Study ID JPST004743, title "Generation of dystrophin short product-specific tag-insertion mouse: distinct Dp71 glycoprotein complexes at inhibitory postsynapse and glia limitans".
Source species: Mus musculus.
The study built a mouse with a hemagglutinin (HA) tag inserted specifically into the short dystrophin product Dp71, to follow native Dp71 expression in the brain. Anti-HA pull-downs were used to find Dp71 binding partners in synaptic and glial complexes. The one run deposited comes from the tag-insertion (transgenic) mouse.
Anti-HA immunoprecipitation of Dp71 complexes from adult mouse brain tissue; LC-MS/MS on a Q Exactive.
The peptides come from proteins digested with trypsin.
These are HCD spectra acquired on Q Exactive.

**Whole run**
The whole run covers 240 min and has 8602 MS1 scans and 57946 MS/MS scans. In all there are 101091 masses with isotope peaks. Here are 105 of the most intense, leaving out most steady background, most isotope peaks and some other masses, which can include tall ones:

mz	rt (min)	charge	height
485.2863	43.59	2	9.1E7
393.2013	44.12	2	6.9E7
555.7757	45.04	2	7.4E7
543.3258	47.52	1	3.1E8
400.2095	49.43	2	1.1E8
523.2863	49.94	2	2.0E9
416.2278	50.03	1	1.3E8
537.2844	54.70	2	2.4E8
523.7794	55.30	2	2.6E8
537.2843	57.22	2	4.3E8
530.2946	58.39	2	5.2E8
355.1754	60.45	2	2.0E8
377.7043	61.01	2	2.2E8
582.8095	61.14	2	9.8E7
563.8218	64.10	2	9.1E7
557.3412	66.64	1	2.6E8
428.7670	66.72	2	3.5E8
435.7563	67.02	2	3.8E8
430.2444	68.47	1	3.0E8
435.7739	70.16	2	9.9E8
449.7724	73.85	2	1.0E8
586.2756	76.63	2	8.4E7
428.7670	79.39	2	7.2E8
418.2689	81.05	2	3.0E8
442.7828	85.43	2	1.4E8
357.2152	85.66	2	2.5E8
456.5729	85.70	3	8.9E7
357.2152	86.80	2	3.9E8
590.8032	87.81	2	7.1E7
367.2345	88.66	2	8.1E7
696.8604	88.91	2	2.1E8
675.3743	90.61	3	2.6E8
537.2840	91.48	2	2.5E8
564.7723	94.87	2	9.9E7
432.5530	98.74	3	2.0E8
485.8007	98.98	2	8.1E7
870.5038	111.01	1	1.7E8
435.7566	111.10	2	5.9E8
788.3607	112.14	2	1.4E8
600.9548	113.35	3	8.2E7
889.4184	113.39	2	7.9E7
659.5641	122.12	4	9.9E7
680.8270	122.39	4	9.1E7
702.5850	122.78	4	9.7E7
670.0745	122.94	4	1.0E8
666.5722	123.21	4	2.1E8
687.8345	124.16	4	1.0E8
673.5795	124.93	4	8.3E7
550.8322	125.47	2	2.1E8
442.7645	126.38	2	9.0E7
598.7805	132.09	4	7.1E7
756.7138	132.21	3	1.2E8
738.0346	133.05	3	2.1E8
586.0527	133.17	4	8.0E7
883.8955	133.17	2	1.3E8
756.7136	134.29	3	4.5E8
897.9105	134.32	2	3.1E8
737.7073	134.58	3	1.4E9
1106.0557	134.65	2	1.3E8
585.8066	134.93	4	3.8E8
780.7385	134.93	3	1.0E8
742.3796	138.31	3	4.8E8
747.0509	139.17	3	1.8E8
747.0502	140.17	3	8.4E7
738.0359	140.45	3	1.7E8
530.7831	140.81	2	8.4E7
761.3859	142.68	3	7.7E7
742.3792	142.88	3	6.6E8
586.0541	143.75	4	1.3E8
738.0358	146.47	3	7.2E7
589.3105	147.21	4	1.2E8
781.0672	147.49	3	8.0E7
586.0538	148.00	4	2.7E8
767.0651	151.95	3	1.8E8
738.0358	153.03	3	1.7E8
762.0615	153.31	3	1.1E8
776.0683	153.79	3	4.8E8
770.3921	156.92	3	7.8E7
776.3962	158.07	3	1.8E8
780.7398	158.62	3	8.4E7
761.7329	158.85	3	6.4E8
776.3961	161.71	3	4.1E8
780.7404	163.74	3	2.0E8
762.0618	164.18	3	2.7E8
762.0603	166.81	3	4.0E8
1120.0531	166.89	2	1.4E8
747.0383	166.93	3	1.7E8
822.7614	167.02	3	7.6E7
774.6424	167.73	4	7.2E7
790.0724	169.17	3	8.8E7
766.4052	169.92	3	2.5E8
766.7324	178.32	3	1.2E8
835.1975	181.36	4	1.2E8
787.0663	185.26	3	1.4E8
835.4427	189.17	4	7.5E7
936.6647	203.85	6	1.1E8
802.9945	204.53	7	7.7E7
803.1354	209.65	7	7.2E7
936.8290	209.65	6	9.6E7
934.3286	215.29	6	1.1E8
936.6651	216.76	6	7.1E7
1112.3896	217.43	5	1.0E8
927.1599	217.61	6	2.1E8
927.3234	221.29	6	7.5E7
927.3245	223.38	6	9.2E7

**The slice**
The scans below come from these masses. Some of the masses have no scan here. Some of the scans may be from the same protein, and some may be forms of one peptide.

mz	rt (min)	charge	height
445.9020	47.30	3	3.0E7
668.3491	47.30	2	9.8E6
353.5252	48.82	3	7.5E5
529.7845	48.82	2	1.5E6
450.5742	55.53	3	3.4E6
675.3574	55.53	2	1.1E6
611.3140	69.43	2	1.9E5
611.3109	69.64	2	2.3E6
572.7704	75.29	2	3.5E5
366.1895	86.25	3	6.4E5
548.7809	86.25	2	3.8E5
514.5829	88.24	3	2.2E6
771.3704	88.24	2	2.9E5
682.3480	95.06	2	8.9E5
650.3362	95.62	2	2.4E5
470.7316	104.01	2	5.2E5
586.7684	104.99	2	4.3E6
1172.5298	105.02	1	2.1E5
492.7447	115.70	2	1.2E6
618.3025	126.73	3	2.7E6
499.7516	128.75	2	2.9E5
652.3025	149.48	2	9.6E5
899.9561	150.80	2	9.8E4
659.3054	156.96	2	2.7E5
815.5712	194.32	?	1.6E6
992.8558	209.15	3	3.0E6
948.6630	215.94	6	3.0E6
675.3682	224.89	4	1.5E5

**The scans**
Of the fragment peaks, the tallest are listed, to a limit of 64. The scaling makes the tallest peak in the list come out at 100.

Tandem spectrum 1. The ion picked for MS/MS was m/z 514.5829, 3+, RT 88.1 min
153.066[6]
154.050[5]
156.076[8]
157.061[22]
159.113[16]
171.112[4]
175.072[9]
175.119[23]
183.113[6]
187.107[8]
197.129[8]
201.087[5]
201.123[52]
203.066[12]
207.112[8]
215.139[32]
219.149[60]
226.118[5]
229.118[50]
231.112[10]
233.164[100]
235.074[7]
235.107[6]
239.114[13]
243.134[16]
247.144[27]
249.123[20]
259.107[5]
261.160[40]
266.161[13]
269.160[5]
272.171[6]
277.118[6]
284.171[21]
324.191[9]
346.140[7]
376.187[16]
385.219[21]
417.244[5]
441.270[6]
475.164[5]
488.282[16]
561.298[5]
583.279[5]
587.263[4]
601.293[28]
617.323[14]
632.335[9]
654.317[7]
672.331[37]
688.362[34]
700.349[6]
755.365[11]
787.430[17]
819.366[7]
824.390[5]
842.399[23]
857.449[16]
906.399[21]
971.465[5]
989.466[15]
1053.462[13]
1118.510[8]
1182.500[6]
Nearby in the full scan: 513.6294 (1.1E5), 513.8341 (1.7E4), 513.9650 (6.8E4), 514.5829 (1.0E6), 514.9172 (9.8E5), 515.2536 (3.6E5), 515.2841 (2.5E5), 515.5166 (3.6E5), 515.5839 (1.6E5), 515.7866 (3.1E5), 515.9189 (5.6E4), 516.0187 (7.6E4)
Candidates, best first:
1. IFVEFSM(+15.99)ASETHK - 99%
Ion assignments:
a2: 233.164
b2: 261.160
y6: 672.331
y5: 601.293
y8-CH4SO: 842.399
y2: 284.171
y8: 906.399
y3: 385.219
y4-NH3²⁺: 249.123
int(FVE): 376.187
y9-CH4SO: 989.466
y9: 1053.462
y2-H2O: 266.161
y7-CH4SO: 755.365
y10-CH4SO: 1118.510
y7: 819.366
y6-H2O: 654.317
y10: 1182.500
y5-H2O: 583.279

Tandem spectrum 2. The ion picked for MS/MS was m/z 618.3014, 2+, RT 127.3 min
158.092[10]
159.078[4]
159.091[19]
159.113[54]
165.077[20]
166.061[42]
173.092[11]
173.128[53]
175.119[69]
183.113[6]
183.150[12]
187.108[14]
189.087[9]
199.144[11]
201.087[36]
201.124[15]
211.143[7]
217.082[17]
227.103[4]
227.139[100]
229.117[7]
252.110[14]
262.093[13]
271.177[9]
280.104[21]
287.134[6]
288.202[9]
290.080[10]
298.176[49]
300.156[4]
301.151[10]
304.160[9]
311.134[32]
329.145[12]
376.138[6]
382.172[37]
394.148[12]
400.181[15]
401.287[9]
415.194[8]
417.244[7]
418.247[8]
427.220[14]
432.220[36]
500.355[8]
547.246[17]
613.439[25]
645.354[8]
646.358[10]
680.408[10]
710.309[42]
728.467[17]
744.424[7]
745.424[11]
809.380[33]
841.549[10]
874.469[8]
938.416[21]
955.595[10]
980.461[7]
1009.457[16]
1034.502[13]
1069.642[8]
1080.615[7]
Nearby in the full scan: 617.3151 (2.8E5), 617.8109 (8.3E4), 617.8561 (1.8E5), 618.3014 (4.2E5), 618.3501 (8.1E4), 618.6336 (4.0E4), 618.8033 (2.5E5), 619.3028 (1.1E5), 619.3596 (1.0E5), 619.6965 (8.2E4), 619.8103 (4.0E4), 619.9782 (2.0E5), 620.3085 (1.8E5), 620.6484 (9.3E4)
Candidates, best first:
1. (+27.99)-VVAEVYDQER - 85%
Ion assignments:
b2: 227.139
y1: 175.119
b3: 298.176
y5: 710.309
y3: 432.220
y6: 809.380
y7: 938.416
y4: 547.246
y8: 1009.457
b4: 427.220
a2: 199.144
y1-NH3: 158.092
y2: 304.160
y3-NH3: 415.194
y2-NH3: 287.134
int(VAE): 300.156

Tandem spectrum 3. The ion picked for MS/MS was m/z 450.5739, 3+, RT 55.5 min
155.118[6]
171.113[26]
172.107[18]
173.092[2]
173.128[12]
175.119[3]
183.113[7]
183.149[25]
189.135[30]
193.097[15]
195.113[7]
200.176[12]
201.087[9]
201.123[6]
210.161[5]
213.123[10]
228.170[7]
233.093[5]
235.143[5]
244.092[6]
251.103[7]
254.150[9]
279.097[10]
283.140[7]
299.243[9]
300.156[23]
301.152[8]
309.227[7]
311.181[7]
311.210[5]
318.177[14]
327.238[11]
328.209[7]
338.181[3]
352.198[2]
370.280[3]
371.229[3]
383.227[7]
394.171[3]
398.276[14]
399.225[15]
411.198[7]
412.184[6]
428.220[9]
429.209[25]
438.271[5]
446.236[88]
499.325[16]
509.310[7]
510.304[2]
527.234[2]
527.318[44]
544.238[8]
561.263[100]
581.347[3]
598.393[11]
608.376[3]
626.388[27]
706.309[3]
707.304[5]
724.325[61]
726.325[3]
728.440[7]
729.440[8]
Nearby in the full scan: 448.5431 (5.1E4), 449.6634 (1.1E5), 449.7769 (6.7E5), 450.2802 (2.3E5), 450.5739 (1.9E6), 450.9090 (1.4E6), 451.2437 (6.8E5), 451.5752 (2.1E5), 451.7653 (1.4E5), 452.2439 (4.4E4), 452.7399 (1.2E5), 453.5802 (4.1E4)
Candidates, best first:
1. KVVAEVYDQER(+14.02) - 85%
2. KVVAEVYDQE(+14.02)R - 5%
The doubt is over which residue is modified.
Ion assignments, assuming the first:
y4: 561.263
y3: 446.236
y5: 724.325
b5: 527.318
y1: 189.135
b6: 626.388
int(VA): 171.113
y3-NH3: 429.209
int(VAE): 300.156
y1-NH3: 172.107
a5: 499.325
int(VVAE): 399.225
b4: 398.276
y2: 318.177
a2: 200.176
a6: 598.393
b3: 327.238
int(YD): 279.097
int(AE): 201.087
a3: 299.243
y4-NH3: 544.238
y2-NH3: 301.152
b5-H2O: 509.310
int(YD-CO): 251.103
b3-H2O: 309.227
b2: 228.170
b3-H2O²⁺: 155.118
int(DQ): 244.092
y5-NH3: 707.304
b2-H2O: 210.161
y5-H2O: 706.309
b6-H2O: 608.376
a4: 370.280
int(AE-CO): 173.092

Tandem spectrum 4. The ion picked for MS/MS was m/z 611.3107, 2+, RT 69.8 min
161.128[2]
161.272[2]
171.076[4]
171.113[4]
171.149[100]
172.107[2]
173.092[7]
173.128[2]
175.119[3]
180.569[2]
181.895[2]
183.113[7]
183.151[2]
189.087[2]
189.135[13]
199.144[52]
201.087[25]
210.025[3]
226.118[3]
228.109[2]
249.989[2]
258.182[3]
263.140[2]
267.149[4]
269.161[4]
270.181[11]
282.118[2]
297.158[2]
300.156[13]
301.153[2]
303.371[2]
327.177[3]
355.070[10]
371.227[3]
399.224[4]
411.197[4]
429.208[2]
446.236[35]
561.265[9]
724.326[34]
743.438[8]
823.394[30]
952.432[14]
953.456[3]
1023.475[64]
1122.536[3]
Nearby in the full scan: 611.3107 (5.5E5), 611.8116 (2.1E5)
Relative to scan 3, this peptide measures about 128.09 Da lighter. The peaks in common include that scan's y1, y3, y4 and y5. Moved by the same mass: scan 3's b3 to 199.144 (b2 here), b4 to 270.181 (b3 here), b5 to 399.224 (b4 here).
Candidates, best first:
1. VVAEVYDQER(+14.02) - 80%
2. VVAEVYDQE(+14.02)R - 10%
The doubt is over which residue is modified.
Ion assignments, assuming the first:
a2: 171.149
y8: 1023.475
b2: 199.144
y3: 446.236
y5: 724.326
y6: 823.394
int(AE): 201.087
y7: 952.432
y1: 189.135
int(VAE): 300.156
b3: 270.181
y4: 561.265
int(AE-CO): 173.092
int(VA): 171.113
b4: 399.224
y9: 1122.536
a4: 371.227
y1-NH3: 172.107
y2-NH3: 301.153
y3-NH3: 429.208
int(VY): 263.140

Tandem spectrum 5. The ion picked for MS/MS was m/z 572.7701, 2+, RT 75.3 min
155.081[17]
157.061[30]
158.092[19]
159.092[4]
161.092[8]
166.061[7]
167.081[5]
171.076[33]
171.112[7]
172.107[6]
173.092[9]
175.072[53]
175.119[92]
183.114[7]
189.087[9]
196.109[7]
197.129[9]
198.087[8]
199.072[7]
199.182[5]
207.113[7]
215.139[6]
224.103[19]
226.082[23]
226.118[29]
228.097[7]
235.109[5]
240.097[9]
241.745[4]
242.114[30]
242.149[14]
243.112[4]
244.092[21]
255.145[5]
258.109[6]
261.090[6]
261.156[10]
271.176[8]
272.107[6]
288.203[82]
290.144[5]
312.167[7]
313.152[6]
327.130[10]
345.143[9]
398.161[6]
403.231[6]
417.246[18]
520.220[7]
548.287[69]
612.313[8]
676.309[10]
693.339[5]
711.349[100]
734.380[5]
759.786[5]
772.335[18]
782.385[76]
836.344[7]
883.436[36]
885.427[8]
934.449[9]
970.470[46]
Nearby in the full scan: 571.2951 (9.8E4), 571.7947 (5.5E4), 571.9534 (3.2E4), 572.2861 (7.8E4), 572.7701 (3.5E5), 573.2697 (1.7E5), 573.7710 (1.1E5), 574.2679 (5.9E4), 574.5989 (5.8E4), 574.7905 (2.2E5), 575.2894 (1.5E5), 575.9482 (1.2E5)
Candidates, best first:
1. SSSTAYMELR - 99%
Ion assignments:
y5: 711.349
y1: 175.119
y2: 288.203
y6: 782.385
y4: 548.287
b2: 175.072
y8: 970.470
y7: 883.436
int(ST-H2O): 171.076
b2-H2O: 157.061
b3-H2O: 244.092
y1-NH3: 158.092
y3: 417.246
int(TA-H2O): 155.081
b4-H2O: 345.143
int(TA): 173.092
int(ST): 189.087
y2-NH3: 271.176
int(ST-CO): 161.092
int(AY-CO): 207.113
int(ME): 261.090
y5-H2O: 693.339
int(AY): 235.109

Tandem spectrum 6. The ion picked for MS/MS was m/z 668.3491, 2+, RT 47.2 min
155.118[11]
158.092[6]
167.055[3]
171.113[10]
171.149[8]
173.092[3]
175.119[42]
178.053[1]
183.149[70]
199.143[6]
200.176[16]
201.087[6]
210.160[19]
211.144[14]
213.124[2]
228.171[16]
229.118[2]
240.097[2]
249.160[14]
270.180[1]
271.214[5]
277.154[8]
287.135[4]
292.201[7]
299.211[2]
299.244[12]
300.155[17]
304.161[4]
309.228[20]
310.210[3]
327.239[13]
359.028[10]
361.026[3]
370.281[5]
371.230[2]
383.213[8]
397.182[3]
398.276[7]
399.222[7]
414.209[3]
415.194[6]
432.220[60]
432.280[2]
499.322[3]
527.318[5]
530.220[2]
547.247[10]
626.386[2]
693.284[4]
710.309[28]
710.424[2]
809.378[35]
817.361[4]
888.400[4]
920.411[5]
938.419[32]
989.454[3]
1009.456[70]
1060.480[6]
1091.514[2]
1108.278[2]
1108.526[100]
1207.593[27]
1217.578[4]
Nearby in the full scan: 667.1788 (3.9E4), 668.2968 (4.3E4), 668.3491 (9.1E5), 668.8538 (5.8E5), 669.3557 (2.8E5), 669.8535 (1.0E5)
Against scan 3, the neutral mass is about 14.02 Da lighter. The peaks in common include that scan's b2, b3, b4, b5 and b6. Moved by the same mass: scan 3's y1 to 175.119, y2 to 304.161, y3 to 432.220, y4 to 547.247, y5 to 710.309.
Candidates, best first:
1. KVVAEVYDQER - 99%
Ion assignments:
y9: 1108.526
y8: 1009.456
y3: 432.220
y1: 175.119
y6: 809.378
y7: 938.419
y5: 710.309
y10: 1207.593
b3-H2O: 309.228
b2-H2O: 210.160
int(VAE): 300.155
b2: 228.171
a2: 200.176
b2-NH3: 211.144
b3: 327.239
a3: 299.244
y4: 547.247
int(VA): 171.113
int(VV-CO): 171.149
b4: 398.276
int(VVAE): 399.222
int(VV): 199.143
int(AE): 201.087
y3-NH3: 415.194
y1-NH3: 158.092
y7-H2O: 920.411
b5: 527.318
a4: 370.281
y2: 304.161
y5-NH3: 693.284
y2-NH3: 287.135
y3-H2O: 414.209
int(AE-CO): 173.092
b3-NH3: 310.210
a5: 499.322
b6: 626.386
y4-NH3: 530.220
int(EV): 229.118
int(VVA): 270.180
Looks chimeric with: YLATASTMDHAR (2+, m/z 668.82): b2 277.154, y3 383.213, y7 817.361, y8 888.400, y10 1060.480

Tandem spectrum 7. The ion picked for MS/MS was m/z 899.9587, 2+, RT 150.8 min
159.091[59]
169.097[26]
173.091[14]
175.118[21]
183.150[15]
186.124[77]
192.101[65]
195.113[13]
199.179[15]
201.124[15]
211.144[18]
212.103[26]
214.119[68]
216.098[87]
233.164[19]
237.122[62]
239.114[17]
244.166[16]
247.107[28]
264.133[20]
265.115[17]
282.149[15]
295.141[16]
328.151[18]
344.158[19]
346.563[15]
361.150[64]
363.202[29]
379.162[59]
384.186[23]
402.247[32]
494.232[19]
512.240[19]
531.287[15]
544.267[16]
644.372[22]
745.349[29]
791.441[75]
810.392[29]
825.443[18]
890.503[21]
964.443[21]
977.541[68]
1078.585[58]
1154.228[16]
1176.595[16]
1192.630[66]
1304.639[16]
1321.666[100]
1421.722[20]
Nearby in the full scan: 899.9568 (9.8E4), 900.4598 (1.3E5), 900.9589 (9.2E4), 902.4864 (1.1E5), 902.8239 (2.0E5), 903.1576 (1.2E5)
Candidates, best first:
1. YTNVENTSVFLE(+14.02)NVR - 55%
2. YTNVENTSVFLENVR(+14.02) - 15%
The doubt is over which residue is modified.
Ion assignments, assuming the first:
y11: 1321.666
int(TN): 216.098
int(NV-CO): 186.124
y6: 791.441
y8: 977.541
int(NV): 214.119
y10: 1192.630
b3-H2O: 361.150
a2: 237.122
b3: 379.162
y9: 1078.585
b2-H2O: 247.107
y5: 644.372
y1: 175.118
y7: 890.503
b2: 265.115
y11-NH3: 1304.639
y4: 531.287

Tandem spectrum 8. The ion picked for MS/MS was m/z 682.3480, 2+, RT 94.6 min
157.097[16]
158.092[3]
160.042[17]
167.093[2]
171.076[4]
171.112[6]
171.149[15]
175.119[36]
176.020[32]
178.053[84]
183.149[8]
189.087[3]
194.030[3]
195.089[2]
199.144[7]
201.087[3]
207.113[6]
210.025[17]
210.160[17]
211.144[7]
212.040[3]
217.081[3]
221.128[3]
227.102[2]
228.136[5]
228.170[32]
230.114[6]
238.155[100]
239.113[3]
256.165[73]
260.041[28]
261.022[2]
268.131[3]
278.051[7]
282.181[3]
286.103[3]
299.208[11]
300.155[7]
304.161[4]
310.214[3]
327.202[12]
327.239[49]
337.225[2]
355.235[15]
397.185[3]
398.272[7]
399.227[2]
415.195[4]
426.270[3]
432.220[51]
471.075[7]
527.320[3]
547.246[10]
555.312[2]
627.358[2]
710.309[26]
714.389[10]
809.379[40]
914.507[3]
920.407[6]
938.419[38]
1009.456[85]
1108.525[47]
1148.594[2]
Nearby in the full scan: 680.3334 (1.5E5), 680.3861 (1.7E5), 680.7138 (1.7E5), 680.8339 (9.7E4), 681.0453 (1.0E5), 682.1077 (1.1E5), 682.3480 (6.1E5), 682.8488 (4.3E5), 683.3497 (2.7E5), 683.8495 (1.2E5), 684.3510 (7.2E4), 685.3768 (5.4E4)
Relative to scan 6, this peptide measures about 28.00 Da heavier. The peaks in common include that scan's y2, y3, y4, y5, y6, y7, y8 and y9. Moved by the same mass: that scan's b2 to 256.165, b3 to 355.235, b4 to 426.270, b5 to 555.312.
Candidates, best first:
1. (+27.99)-KVVAEVYDQER - 70%
2. K(+27.99)VVAEVYDQER - 20%
The doubt is over which residue is modified.
Ion assignments, assuming the first:
b2-H2O: 238.155
y8: 1009.456
b2: 256.165
y3: 432.220
a3: 327.239
y9: 1108.525
y6: 809.379
y7: 938.419
y1: 175.119
a2: 228.170
y5: 710.309
b1: 157.097
int(VV-CO): 171.149
b3: 355.235
y4: 547.246
int(VAE): 300.155
int(VV): 199.144
a4: 398.272
int(VA): 171.112
y7-H2O: 920.407
y3-NH3: 415.195
y2: 304.161
y1-NH3: 158.092
int(AE): 201.087
b4: 426.270
a5: 527.320
b5: 555.312
b3-H2O: 337.225

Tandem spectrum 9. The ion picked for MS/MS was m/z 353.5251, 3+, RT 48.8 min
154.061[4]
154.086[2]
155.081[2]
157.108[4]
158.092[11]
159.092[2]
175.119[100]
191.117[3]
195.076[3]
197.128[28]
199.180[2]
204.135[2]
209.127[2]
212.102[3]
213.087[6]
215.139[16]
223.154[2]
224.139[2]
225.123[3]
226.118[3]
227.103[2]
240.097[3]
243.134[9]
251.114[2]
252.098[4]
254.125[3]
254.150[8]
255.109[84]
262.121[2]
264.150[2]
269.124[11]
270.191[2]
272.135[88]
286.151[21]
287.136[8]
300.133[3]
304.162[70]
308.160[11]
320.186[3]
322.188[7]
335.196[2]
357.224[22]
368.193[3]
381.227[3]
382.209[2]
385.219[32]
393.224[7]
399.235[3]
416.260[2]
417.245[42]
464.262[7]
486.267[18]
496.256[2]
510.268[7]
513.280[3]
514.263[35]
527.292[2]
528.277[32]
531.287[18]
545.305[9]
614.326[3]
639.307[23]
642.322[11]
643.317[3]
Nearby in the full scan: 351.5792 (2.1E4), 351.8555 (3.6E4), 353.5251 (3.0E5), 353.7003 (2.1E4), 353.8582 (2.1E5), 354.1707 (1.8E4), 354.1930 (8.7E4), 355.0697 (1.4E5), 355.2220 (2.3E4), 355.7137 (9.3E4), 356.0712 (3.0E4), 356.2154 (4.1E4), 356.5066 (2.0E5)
Candidates, best first:
1. DRLEQLER - 99%
Ion assignments:
y1: 175.119
b2: 272.135
b2-NH3: 255.109
y2: 304.162
y3: 417.245
b4: 514.263
b3: 385.219
y4-NH3: 528.277
a3: 357.224
y2-H2O: 286.151
a4: 486.267
int(LE-CO): 215.139
y1-NH3: 158.092
b5: 642.322
int(LE): 243.134
y4: 545.305
y2-NH3: 287.136
y1-H2O: 157.108
b2-H2O: 254.125
y3-H2O: 399.235
int(LE-H2O): 225.123
b3-NH3: 368.193
a5: 614.326
y3²⁺: 209.127
int(RL): 270.191
b4-H2O: 496.256
y4-H2O²⁺: 264.150
y4-H2O: 527.292

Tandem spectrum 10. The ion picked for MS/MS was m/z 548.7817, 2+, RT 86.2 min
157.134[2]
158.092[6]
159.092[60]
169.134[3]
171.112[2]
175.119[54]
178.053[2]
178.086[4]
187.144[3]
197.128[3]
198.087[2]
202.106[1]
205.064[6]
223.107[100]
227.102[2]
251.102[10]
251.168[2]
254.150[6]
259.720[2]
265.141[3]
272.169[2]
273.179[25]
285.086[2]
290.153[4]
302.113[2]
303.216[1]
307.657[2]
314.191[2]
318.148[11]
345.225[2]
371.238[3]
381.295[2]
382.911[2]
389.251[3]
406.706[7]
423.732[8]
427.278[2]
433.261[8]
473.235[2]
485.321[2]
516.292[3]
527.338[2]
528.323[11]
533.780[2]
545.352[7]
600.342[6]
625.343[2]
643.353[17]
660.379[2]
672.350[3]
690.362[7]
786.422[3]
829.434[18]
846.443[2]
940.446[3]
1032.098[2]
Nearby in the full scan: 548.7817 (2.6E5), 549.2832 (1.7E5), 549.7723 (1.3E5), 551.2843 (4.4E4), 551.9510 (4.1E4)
Candidates, best first:
1. SYWDTLRR - 90%
Ion assignments:
a2: 223.107
imm W: 159.092
y1: 175.119
y4²⁺: 273.179
y6-NH3: 829.434
y5-NH3: 643.353
y4-NH3: 528.323
b2: 251.102
y6²⁺: 423.732
y4: 545.352
y1-NH3: 158.092
int(TLR): 371.238
y5: 660.379
y3-NH3: 427.278
y2-NH3: 314.191
int(WD): 302.113
y4-H2O: 527.338

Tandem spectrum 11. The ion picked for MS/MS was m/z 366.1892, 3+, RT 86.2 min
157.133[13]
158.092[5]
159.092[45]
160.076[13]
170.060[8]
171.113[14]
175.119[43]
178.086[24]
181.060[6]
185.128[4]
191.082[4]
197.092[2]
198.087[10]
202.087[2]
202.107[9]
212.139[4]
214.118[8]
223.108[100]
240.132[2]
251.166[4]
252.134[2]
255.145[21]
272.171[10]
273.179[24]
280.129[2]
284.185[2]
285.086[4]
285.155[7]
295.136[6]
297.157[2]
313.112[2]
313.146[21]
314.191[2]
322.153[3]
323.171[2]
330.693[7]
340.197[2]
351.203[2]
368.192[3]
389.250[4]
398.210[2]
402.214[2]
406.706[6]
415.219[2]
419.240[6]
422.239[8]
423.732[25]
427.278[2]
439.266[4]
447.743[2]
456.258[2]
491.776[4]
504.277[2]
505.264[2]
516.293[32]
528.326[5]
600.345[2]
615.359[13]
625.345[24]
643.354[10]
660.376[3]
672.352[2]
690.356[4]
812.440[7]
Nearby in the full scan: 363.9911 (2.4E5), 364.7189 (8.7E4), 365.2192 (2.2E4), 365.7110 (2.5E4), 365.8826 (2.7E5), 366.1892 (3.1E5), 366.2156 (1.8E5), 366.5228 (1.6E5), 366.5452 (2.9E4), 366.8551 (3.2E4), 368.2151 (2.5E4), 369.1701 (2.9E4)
The same neutral mass as scan 10, in a different charge state and at about the same time. Shared peaks include that scan's y1, y4²⁺, y5 and y6²⁺.
Candidates, best first:
1. SYWDTLRR - 99%
Ion assignments:
a2: 223.108
imm W: 159.092
y1: 175.119
y6²⁺: 423.732
y4²⁺: 273.179
y5-NH3: 643.354
y5²⁺: 330.693
y4-NH3: 528.326
y1-NH3: 158.092
y5: 660.376
y3-NH3: 427.278
y7²⁺: 505.264
y6-NH3²⁺: 415.219
y2-NH3: 314.191

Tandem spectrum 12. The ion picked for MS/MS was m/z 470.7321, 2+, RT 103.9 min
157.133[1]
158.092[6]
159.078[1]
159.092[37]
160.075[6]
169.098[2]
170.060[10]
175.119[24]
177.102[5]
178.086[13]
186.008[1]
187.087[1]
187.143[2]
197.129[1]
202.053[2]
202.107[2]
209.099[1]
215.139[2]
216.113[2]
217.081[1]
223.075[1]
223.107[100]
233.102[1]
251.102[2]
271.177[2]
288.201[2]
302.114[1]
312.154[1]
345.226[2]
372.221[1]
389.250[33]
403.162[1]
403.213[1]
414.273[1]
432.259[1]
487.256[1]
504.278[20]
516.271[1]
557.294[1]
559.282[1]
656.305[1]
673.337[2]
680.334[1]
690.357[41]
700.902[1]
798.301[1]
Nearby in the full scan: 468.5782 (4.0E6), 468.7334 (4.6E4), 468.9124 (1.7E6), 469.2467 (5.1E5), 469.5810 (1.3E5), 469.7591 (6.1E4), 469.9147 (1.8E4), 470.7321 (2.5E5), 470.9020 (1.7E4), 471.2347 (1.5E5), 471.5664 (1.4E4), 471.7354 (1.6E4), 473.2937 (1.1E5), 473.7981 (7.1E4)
Relative to scan 10, the neutral mass is about 156.10 Da lighter. Recurring here: that scan's b2 and y1. Moved by the same mass: that scan's y4 to 389.250 (y3 here), y5 to 504.278 (y4 here).
Candidates, best first:
1. SYWDTLR - 99%
Ion assignments:
a2: 223.107
y5: 690.357
imm W: 159.092
y3: 389.250
y1: 175.119
y4: 504.278
y1-NH3: 158.092
y2: 288.201
b2: 251.102
y2-NH3: 271.177
y5-NH3: 673.337
int(TL): 215.139
int(TL-CO): 187.143
int(TL-H2O): 197.129
int(WDT): 403.162
int(DT): 217.081
int(WD): 302.114
y3-NH3: 372.221

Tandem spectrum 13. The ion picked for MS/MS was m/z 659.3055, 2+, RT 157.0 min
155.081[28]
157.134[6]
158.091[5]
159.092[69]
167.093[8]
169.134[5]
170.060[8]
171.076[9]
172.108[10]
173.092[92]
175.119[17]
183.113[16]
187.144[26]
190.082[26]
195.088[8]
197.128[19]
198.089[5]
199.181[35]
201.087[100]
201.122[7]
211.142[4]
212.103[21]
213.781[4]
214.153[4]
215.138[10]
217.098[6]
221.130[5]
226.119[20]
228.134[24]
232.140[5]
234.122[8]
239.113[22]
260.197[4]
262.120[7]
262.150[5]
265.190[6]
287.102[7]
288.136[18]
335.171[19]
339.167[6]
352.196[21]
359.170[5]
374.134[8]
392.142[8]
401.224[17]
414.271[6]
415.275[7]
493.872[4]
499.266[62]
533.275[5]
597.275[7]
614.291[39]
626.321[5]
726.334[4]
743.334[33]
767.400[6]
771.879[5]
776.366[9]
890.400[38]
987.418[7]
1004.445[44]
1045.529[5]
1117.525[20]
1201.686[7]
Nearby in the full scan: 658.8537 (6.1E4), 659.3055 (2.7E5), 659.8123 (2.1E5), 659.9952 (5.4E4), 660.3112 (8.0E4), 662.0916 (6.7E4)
Candidates, best first:
1. AELNFEDFYR(+14.02) - 35%
Ion assignments:
b2: 201.087
a2: 173.092
y3: 499.266
y7: 1004.445
y4: 614.291
y6: 890.400
y5: 743.334
int(LN): 228.134
y2: 352.196
y8: 1117.525
y2-NH3: 335.171
y1-NH3: 172.108
int(FED-H2O): 374.134
int(FED): 392.142
y7-NH3: 987.418

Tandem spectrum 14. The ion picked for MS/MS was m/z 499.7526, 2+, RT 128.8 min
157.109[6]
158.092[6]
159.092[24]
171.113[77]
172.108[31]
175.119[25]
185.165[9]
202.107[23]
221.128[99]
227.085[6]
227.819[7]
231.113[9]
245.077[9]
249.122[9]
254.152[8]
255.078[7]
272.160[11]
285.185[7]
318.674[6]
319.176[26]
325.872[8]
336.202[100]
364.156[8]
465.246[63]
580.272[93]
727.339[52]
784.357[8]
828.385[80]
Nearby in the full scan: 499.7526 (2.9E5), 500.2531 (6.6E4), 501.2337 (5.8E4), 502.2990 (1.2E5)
Candidates, best first:
1. GITFDEFR(+14.02) - 55%
2. GITFDE(+14.02)FR - 15%
The doubt is over which residue is modified.
Ion assignments, assuming the first:
y2: 336.202
int(TF-CO): 221.128
y4: 580.272
y6: 828.385
b2: 171.113
y3: 465.246
y5: 727.339
y1-NH3: 172.108
y2-NH3: 319.176
b3: 272.160
int(TF-H2O): 231.113
int(DE): 245.077
int(TF): 249.122
b3-H2O: 254.152

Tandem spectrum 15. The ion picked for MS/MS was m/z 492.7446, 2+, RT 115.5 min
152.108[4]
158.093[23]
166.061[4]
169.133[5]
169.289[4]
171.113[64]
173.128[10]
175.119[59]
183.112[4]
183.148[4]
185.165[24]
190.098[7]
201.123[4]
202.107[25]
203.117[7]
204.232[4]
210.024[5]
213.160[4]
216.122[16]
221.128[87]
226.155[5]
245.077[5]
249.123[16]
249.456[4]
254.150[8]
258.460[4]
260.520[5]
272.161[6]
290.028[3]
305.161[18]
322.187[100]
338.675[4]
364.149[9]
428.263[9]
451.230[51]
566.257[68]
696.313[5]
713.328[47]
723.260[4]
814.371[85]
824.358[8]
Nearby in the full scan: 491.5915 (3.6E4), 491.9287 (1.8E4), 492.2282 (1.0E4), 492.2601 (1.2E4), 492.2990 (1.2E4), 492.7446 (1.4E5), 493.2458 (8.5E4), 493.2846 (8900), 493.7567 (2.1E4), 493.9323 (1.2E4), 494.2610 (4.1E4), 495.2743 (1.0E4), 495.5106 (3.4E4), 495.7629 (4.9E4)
Candidates, best first:
1. GITFDEFR - 99%
Ion assignments:
y2: 322.187
int(TF-CO): 221.128
y6: 814.371
y4: 566.257
b2: 171.113
y1: 175.119
y3: 451.230
y5: 713.328
y1-NH3: 158.093
y2-NH3: 305.161
int(TF): 249.123
int(TFD): 364.149
b3-H2O: 254.150
b3: 272.161
int(DE): 245.077

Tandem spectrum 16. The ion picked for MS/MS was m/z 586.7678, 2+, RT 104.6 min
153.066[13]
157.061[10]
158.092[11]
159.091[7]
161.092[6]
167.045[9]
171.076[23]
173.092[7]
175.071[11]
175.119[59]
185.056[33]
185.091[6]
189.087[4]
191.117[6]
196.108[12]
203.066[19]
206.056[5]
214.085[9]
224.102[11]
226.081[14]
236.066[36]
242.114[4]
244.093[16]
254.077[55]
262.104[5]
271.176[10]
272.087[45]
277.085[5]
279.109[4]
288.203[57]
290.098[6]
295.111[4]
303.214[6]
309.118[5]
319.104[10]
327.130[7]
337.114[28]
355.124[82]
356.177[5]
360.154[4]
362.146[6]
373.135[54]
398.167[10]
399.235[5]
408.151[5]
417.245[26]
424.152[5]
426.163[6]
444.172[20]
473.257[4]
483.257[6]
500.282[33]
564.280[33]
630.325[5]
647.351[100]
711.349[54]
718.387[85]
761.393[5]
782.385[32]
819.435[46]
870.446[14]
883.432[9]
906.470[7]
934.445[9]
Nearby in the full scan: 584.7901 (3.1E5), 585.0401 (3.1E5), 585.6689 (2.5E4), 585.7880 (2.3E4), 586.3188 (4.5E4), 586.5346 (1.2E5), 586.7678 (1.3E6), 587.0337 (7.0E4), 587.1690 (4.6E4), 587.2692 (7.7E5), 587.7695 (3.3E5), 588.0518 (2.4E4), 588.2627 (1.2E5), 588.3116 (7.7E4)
Against scan 5, the neutral mass is about 28.00 Da heavier. Recurring here: scan 5's y1, y2, y3, y5, y6 and y7. Shifted by that mass: scan 5's b2 to 203.066.
Candidates, best first:
1. (+27.99)-SSSTAYMELR - 85%
Ion assignments:
y1: 175.119
y2: 288.203
y5: 711.349
b4-H2O: 373.135
b3-H2O: 272.087
b2-H2O: 185.056
y6: 782.385
y3: 417.245
b5-H2O: 444.172
b2: 203.066
y1-NH3: 158.092
a2: 175.071
y2-NH3: 271.176
y7: 883.432
b3: 290.098
y5²⁺: 356.177
y3-H2O: 399.235
int(YME): 424.152
a3: 262.104

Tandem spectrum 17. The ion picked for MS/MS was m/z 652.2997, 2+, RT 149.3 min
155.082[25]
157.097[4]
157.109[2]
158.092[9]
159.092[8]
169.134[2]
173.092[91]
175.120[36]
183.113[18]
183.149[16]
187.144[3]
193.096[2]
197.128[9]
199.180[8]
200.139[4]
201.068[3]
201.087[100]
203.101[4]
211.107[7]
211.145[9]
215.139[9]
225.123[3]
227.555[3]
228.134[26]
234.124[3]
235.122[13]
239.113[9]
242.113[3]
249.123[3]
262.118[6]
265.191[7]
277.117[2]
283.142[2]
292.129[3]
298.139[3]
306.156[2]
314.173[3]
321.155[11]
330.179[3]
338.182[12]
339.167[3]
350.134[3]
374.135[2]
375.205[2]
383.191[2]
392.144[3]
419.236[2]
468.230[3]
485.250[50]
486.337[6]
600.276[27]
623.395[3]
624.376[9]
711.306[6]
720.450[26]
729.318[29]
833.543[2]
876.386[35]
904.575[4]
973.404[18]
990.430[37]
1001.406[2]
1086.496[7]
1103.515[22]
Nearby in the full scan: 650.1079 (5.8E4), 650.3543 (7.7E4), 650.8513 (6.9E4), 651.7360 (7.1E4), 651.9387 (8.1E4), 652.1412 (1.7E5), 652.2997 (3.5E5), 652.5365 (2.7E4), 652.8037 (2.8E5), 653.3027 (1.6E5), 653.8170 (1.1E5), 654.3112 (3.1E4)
Candidates, best first:
1. AELNFEDFYR - 99%
Ion assignments:
b2: 201.087
a2: 173.092
y3: 485.250
y7: 990.430
y1: 175.120
y6: 876.386
y5: 729.318
y4: 600.276
int(LN): 228.134
y8: 1103.515
y7-NH3: 973.404
y2: 338.182
y2-NH3: 321.155
y1-NH3: 158.092
y8-NH3: 1086.496
y5-H2O: 711.306
int(NF): 262.118
int(LN-CO): 200.139
int(NF-CO): 234.124
int(FE-CO): 249.123
b3: 314.173
int(FED): 392.144
y1-H2O: 157.109
int(FED-H2O): 374.135
int(LNF): 375.205
int(FE): 277.117

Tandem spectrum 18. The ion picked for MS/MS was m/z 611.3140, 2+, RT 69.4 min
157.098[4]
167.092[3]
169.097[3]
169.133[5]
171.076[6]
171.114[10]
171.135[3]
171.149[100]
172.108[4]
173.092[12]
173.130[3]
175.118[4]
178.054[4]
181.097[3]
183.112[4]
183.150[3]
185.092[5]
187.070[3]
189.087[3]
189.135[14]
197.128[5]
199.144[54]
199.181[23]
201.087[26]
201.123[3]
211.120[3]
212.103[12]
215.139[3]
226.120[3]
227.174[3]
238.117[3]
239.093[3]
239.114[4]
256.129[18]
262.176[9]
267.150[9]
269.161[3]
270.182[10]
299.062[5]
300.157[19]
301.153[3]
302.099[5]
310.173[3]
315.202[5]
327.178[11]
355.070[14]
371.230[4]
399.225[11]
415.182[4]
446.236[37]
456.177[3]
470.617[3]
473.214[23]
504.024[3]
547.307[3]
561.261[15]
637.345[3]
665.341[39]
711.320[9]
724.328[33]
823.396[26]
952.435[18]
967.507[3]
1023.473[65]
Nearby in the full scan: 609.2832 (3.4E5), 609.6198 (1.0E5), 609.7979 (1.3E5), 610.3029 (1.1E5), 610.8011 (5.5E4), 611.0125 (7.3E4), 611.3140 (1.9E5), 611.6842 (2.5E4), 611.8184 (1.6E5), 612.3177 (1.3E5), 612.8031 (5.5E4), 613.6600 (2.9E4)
Relative to scan 3, this peptide measures about 128.09 Da lighter. The peaks in common include that scan's y1, y3, y4 and y5. Moved by the same mass: scan 3's b4 to 270.182 (b3 here), b5 to 399.225 (b4 here).
Candidates, best first:
1. VVAEVYDQER(+14.02) - 85%
2. VVAEVYDQE(+14.02)R - 5%
The doubt is over which residue is modified.
Ion assignments, assuming the first:
a2: 171.149
y8: 1023.473
b2: 199.144
y3: 446.236
y5: 724.328
int(AE): 201.087
y6: 823.396
int(VAE): 300.157
y7: 952.435
y4: 561.261
y1: 189.135
int(AE-CO): 173.092
b4: 399.225
b3: 270.182
int(VA): 171.114
y1-NH3: 172.108
a4: 371.230
y2-NH3: 301.153

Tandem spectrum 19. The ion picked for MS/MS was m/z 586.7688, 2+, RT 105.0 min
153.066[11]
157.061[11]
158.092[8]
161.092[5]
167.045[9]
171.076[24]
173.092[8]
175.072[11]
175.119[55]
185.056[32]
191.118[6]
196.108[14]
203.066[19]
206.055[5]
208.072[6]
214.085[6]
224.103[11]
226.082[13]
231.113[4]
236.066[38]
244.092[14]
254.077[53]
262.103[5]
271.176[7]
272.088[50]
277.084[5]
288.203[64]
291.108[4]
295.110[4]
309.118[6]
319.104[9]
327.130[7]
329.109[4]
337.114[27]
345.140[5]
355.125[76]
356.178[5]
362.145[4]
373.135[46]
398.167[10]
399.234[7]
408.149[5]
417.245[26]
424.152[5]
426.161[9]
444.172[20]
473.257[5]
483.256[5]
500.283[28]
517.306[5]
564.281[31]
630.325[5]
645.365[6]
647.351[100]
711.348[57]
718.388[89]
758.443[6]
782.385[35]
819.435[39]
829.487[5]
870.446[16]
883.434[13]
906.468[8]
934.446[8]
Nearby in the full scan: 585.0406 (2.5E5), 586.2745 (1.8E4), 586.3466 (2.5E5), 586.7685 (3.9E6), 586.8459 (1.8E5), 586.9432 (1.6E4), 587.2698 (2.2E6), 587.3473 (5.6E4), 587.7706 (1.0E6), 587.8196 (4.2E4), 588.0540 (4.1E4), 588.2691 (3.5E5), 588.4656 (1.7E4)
Same precursor as scan 16 and at about the same time. The peaks in common include that scan's b2, y1, y2, y3, y5, y5²⁺, y6 and y7.
Candidates, best first:
1. (+27.99)-SSSTAYMELR - 85%
Ion assignments:
y2: 288.203
y5: 711.348
y1: 175.119
b3-H2O: 272.088
b4-H2O: 373.135
y6: 782.385
b2-H2O: 185.056
y3: 417.245
b5-H2O: 444.172
b2: 203.066
y7: 883.434
a2: 175.072
y1-NH3: 158.092
y2-NH3: 271.176
y3-H2O: 399.234
a3: 262.103
y5²⁺: 356.178
int(YME): 424.152

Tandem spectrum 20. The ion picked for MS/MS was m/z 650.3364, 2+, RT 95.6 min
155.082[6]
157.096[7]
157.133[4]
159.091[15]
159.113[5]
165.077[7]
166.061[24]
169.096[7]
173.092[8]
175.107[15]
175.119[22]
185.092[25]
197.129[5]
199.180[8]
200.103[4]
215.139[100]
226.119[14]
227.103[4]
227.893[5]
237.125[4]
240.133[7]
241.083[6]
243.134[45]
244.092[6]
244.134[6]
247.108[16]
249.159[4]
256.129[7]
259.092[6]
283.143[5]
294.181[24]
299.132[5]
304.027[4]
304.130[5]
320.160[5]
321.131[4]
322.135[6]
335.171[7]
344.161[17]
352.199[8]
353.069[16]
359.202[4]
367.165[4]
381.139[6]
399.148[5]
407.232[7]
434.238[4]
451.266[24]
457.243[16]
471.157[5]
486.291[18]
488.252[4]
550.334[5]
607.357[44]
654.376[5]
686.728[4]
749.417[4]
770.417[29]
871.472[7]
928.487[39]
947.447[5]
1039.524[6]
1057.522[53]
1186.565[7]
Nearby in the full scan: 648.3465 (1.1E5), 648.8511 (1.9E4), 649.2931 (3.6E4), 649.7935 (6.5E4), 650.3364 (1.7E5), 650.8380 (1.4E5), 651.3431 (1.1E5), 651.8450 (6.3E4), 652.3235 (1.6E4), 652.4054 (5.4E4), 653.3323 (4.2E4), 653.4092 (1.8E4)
Candidates, best first:
1. IEEGTYGVVYR(+14.02) - 40%
Ion assignments:
a2: 215.139
y9: 1057.522
b2: 243.134
y5: 607.357
y8: 928.487
y6: 770.417
y3: 451.266
y2: 352.199
y2-NH3: 335.171
y7: 871.472
int(GV): 157.096
y10: 1186.565
y9-H2O: 1039.524
int(EE): 259.092
int(EE-H2O): 241.083
y4: 550.334
int(YGV): 320.160
y3-NH3: 434.238

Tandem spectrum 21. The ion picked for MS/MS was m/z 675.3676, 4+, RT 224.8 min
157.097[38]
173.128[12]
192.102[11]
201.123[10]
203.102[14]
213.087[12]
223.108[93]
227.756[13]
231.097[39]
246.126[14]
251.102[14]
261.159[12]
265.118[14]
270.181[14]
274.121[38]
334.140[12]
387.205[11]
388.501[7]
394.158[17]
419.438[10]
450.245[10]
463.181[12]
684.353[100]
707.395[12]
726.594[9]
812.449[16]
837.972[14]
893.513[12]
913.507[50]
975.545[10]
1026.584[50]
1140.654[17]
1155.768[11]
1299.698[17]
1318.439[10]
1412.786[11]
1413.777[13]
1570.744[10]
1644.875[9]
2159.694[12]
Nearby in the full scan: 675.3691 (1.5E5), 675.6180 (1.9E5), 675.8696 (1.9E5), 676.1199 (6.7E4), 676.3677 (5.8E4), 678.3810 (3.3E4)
Candidates, best first:
1. GVISYTEYLFLLC(+57.02)ILTKPHAGFR - 90%
Ion assignments:
y6: 684.353
y8: 913.507
y9: 1026.584
b2: 157.097
int(YTE): 394.158
y11: 1299.698
y7: 812.449
b3: 270.181
y12 13C: 1413.777
y15²⁺: 893.513
int(LLC(+57.02)): 387.205
y12: 1412.786
y4: 450.245

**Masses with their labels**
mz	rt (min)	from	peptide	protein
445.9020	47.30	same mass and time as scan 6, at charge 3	KVVAEVYDQER	Puf60
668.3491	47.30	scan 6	KVVAEVYDQER	Puf60
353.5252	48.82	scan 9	DRLEQLER	Cdk11b
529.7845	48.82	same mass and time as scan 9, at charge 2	DRLEQLER	Cdk11b
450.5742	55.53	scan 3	KVVAEVYDQER(+14.02) (site uncertain)	Puf60
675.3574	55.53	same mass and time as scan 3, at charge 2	KVVAEVYDQER(+14.02) (site uncertain)	Puf60
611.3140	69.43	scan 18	VVAEVYDQER(+14.02) (site uncertain)	Puf60
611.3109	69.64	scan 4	VVAEVYDQER(+14.02) (site uncertain)	Puf60
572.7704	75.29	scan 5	SSSTAYMELR	MAb 31C6 heavy chain (A0A0B6VMB2)
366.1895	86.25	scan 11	SYWDTLRR	Micu3
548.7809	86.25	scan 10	SYWDTLRR	Micu3
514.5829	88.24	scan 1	IFVEFSM(+15.99)ASETHK	Puf60
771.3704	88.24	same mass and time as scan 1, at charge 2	IFVEFSM(+15.99)ASETHK	Puf60
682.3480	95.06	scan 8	(+27.99)-KVVAEVYDQER (site uncertain)	Puf60
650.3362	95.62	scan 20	IEEGTYGVVYR(+14.02) (only a guess)	Cdk11b, if the peptide is right
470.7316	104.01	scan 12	SYWDTLR	Micu3
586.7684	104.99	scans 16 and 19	(+27.99)-SSSTAYMELR	MAb 31C6 heavy chain (A0A0B6VMB2)
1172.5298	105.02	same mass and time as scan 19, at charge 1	(+27.99)-SSSTAYMELR	MAb 31C6 heavy chain (A0A0B6VMB2)
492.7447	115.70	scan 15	GITFDEFR	Micu3
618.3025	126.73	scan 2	(+27.99)-VVAEVYDQER	Puf60
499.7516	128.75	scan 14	GITFDEFR(+14.02) (uncertain)	Micu3, if the peptide is right
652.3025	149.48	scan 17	AELNFEDFYR	Micu3
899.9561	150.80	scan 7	YTNVENTSVFLE(+14.02)NVR (uncertain)	Micu3, if the peptide is right
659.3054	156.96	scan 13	AELNFEDFYR(+14.02) (only a guess)	Micu3, if the peptide is right
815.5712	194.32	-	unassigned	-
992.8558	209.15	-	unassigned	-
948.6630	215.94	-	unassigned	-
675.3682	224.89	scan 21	GVISYTEYLFLLC(+57.02)ILTKPHAGFR	Micu3

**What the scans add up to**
- Scans 1, 2, 3, 4, 6, 8 and 18: 3 peptides of Poly(U)-binding-splicing factor PUF60 (Puf60, Q3UEB3). These scans cover residues 520-532 and 546-556 of its 564 residues.
- Scans 10, 11, 12, 15, 17 and 21: 5 peptides of Calcium uptake protein 3, mitochondrial (Micu3, Q9CTY5). These scans cover residues 209-231, 302-309, 346-355 and 413-420 of its 523 residues. Scans 7, 13 and 14 may belong here too.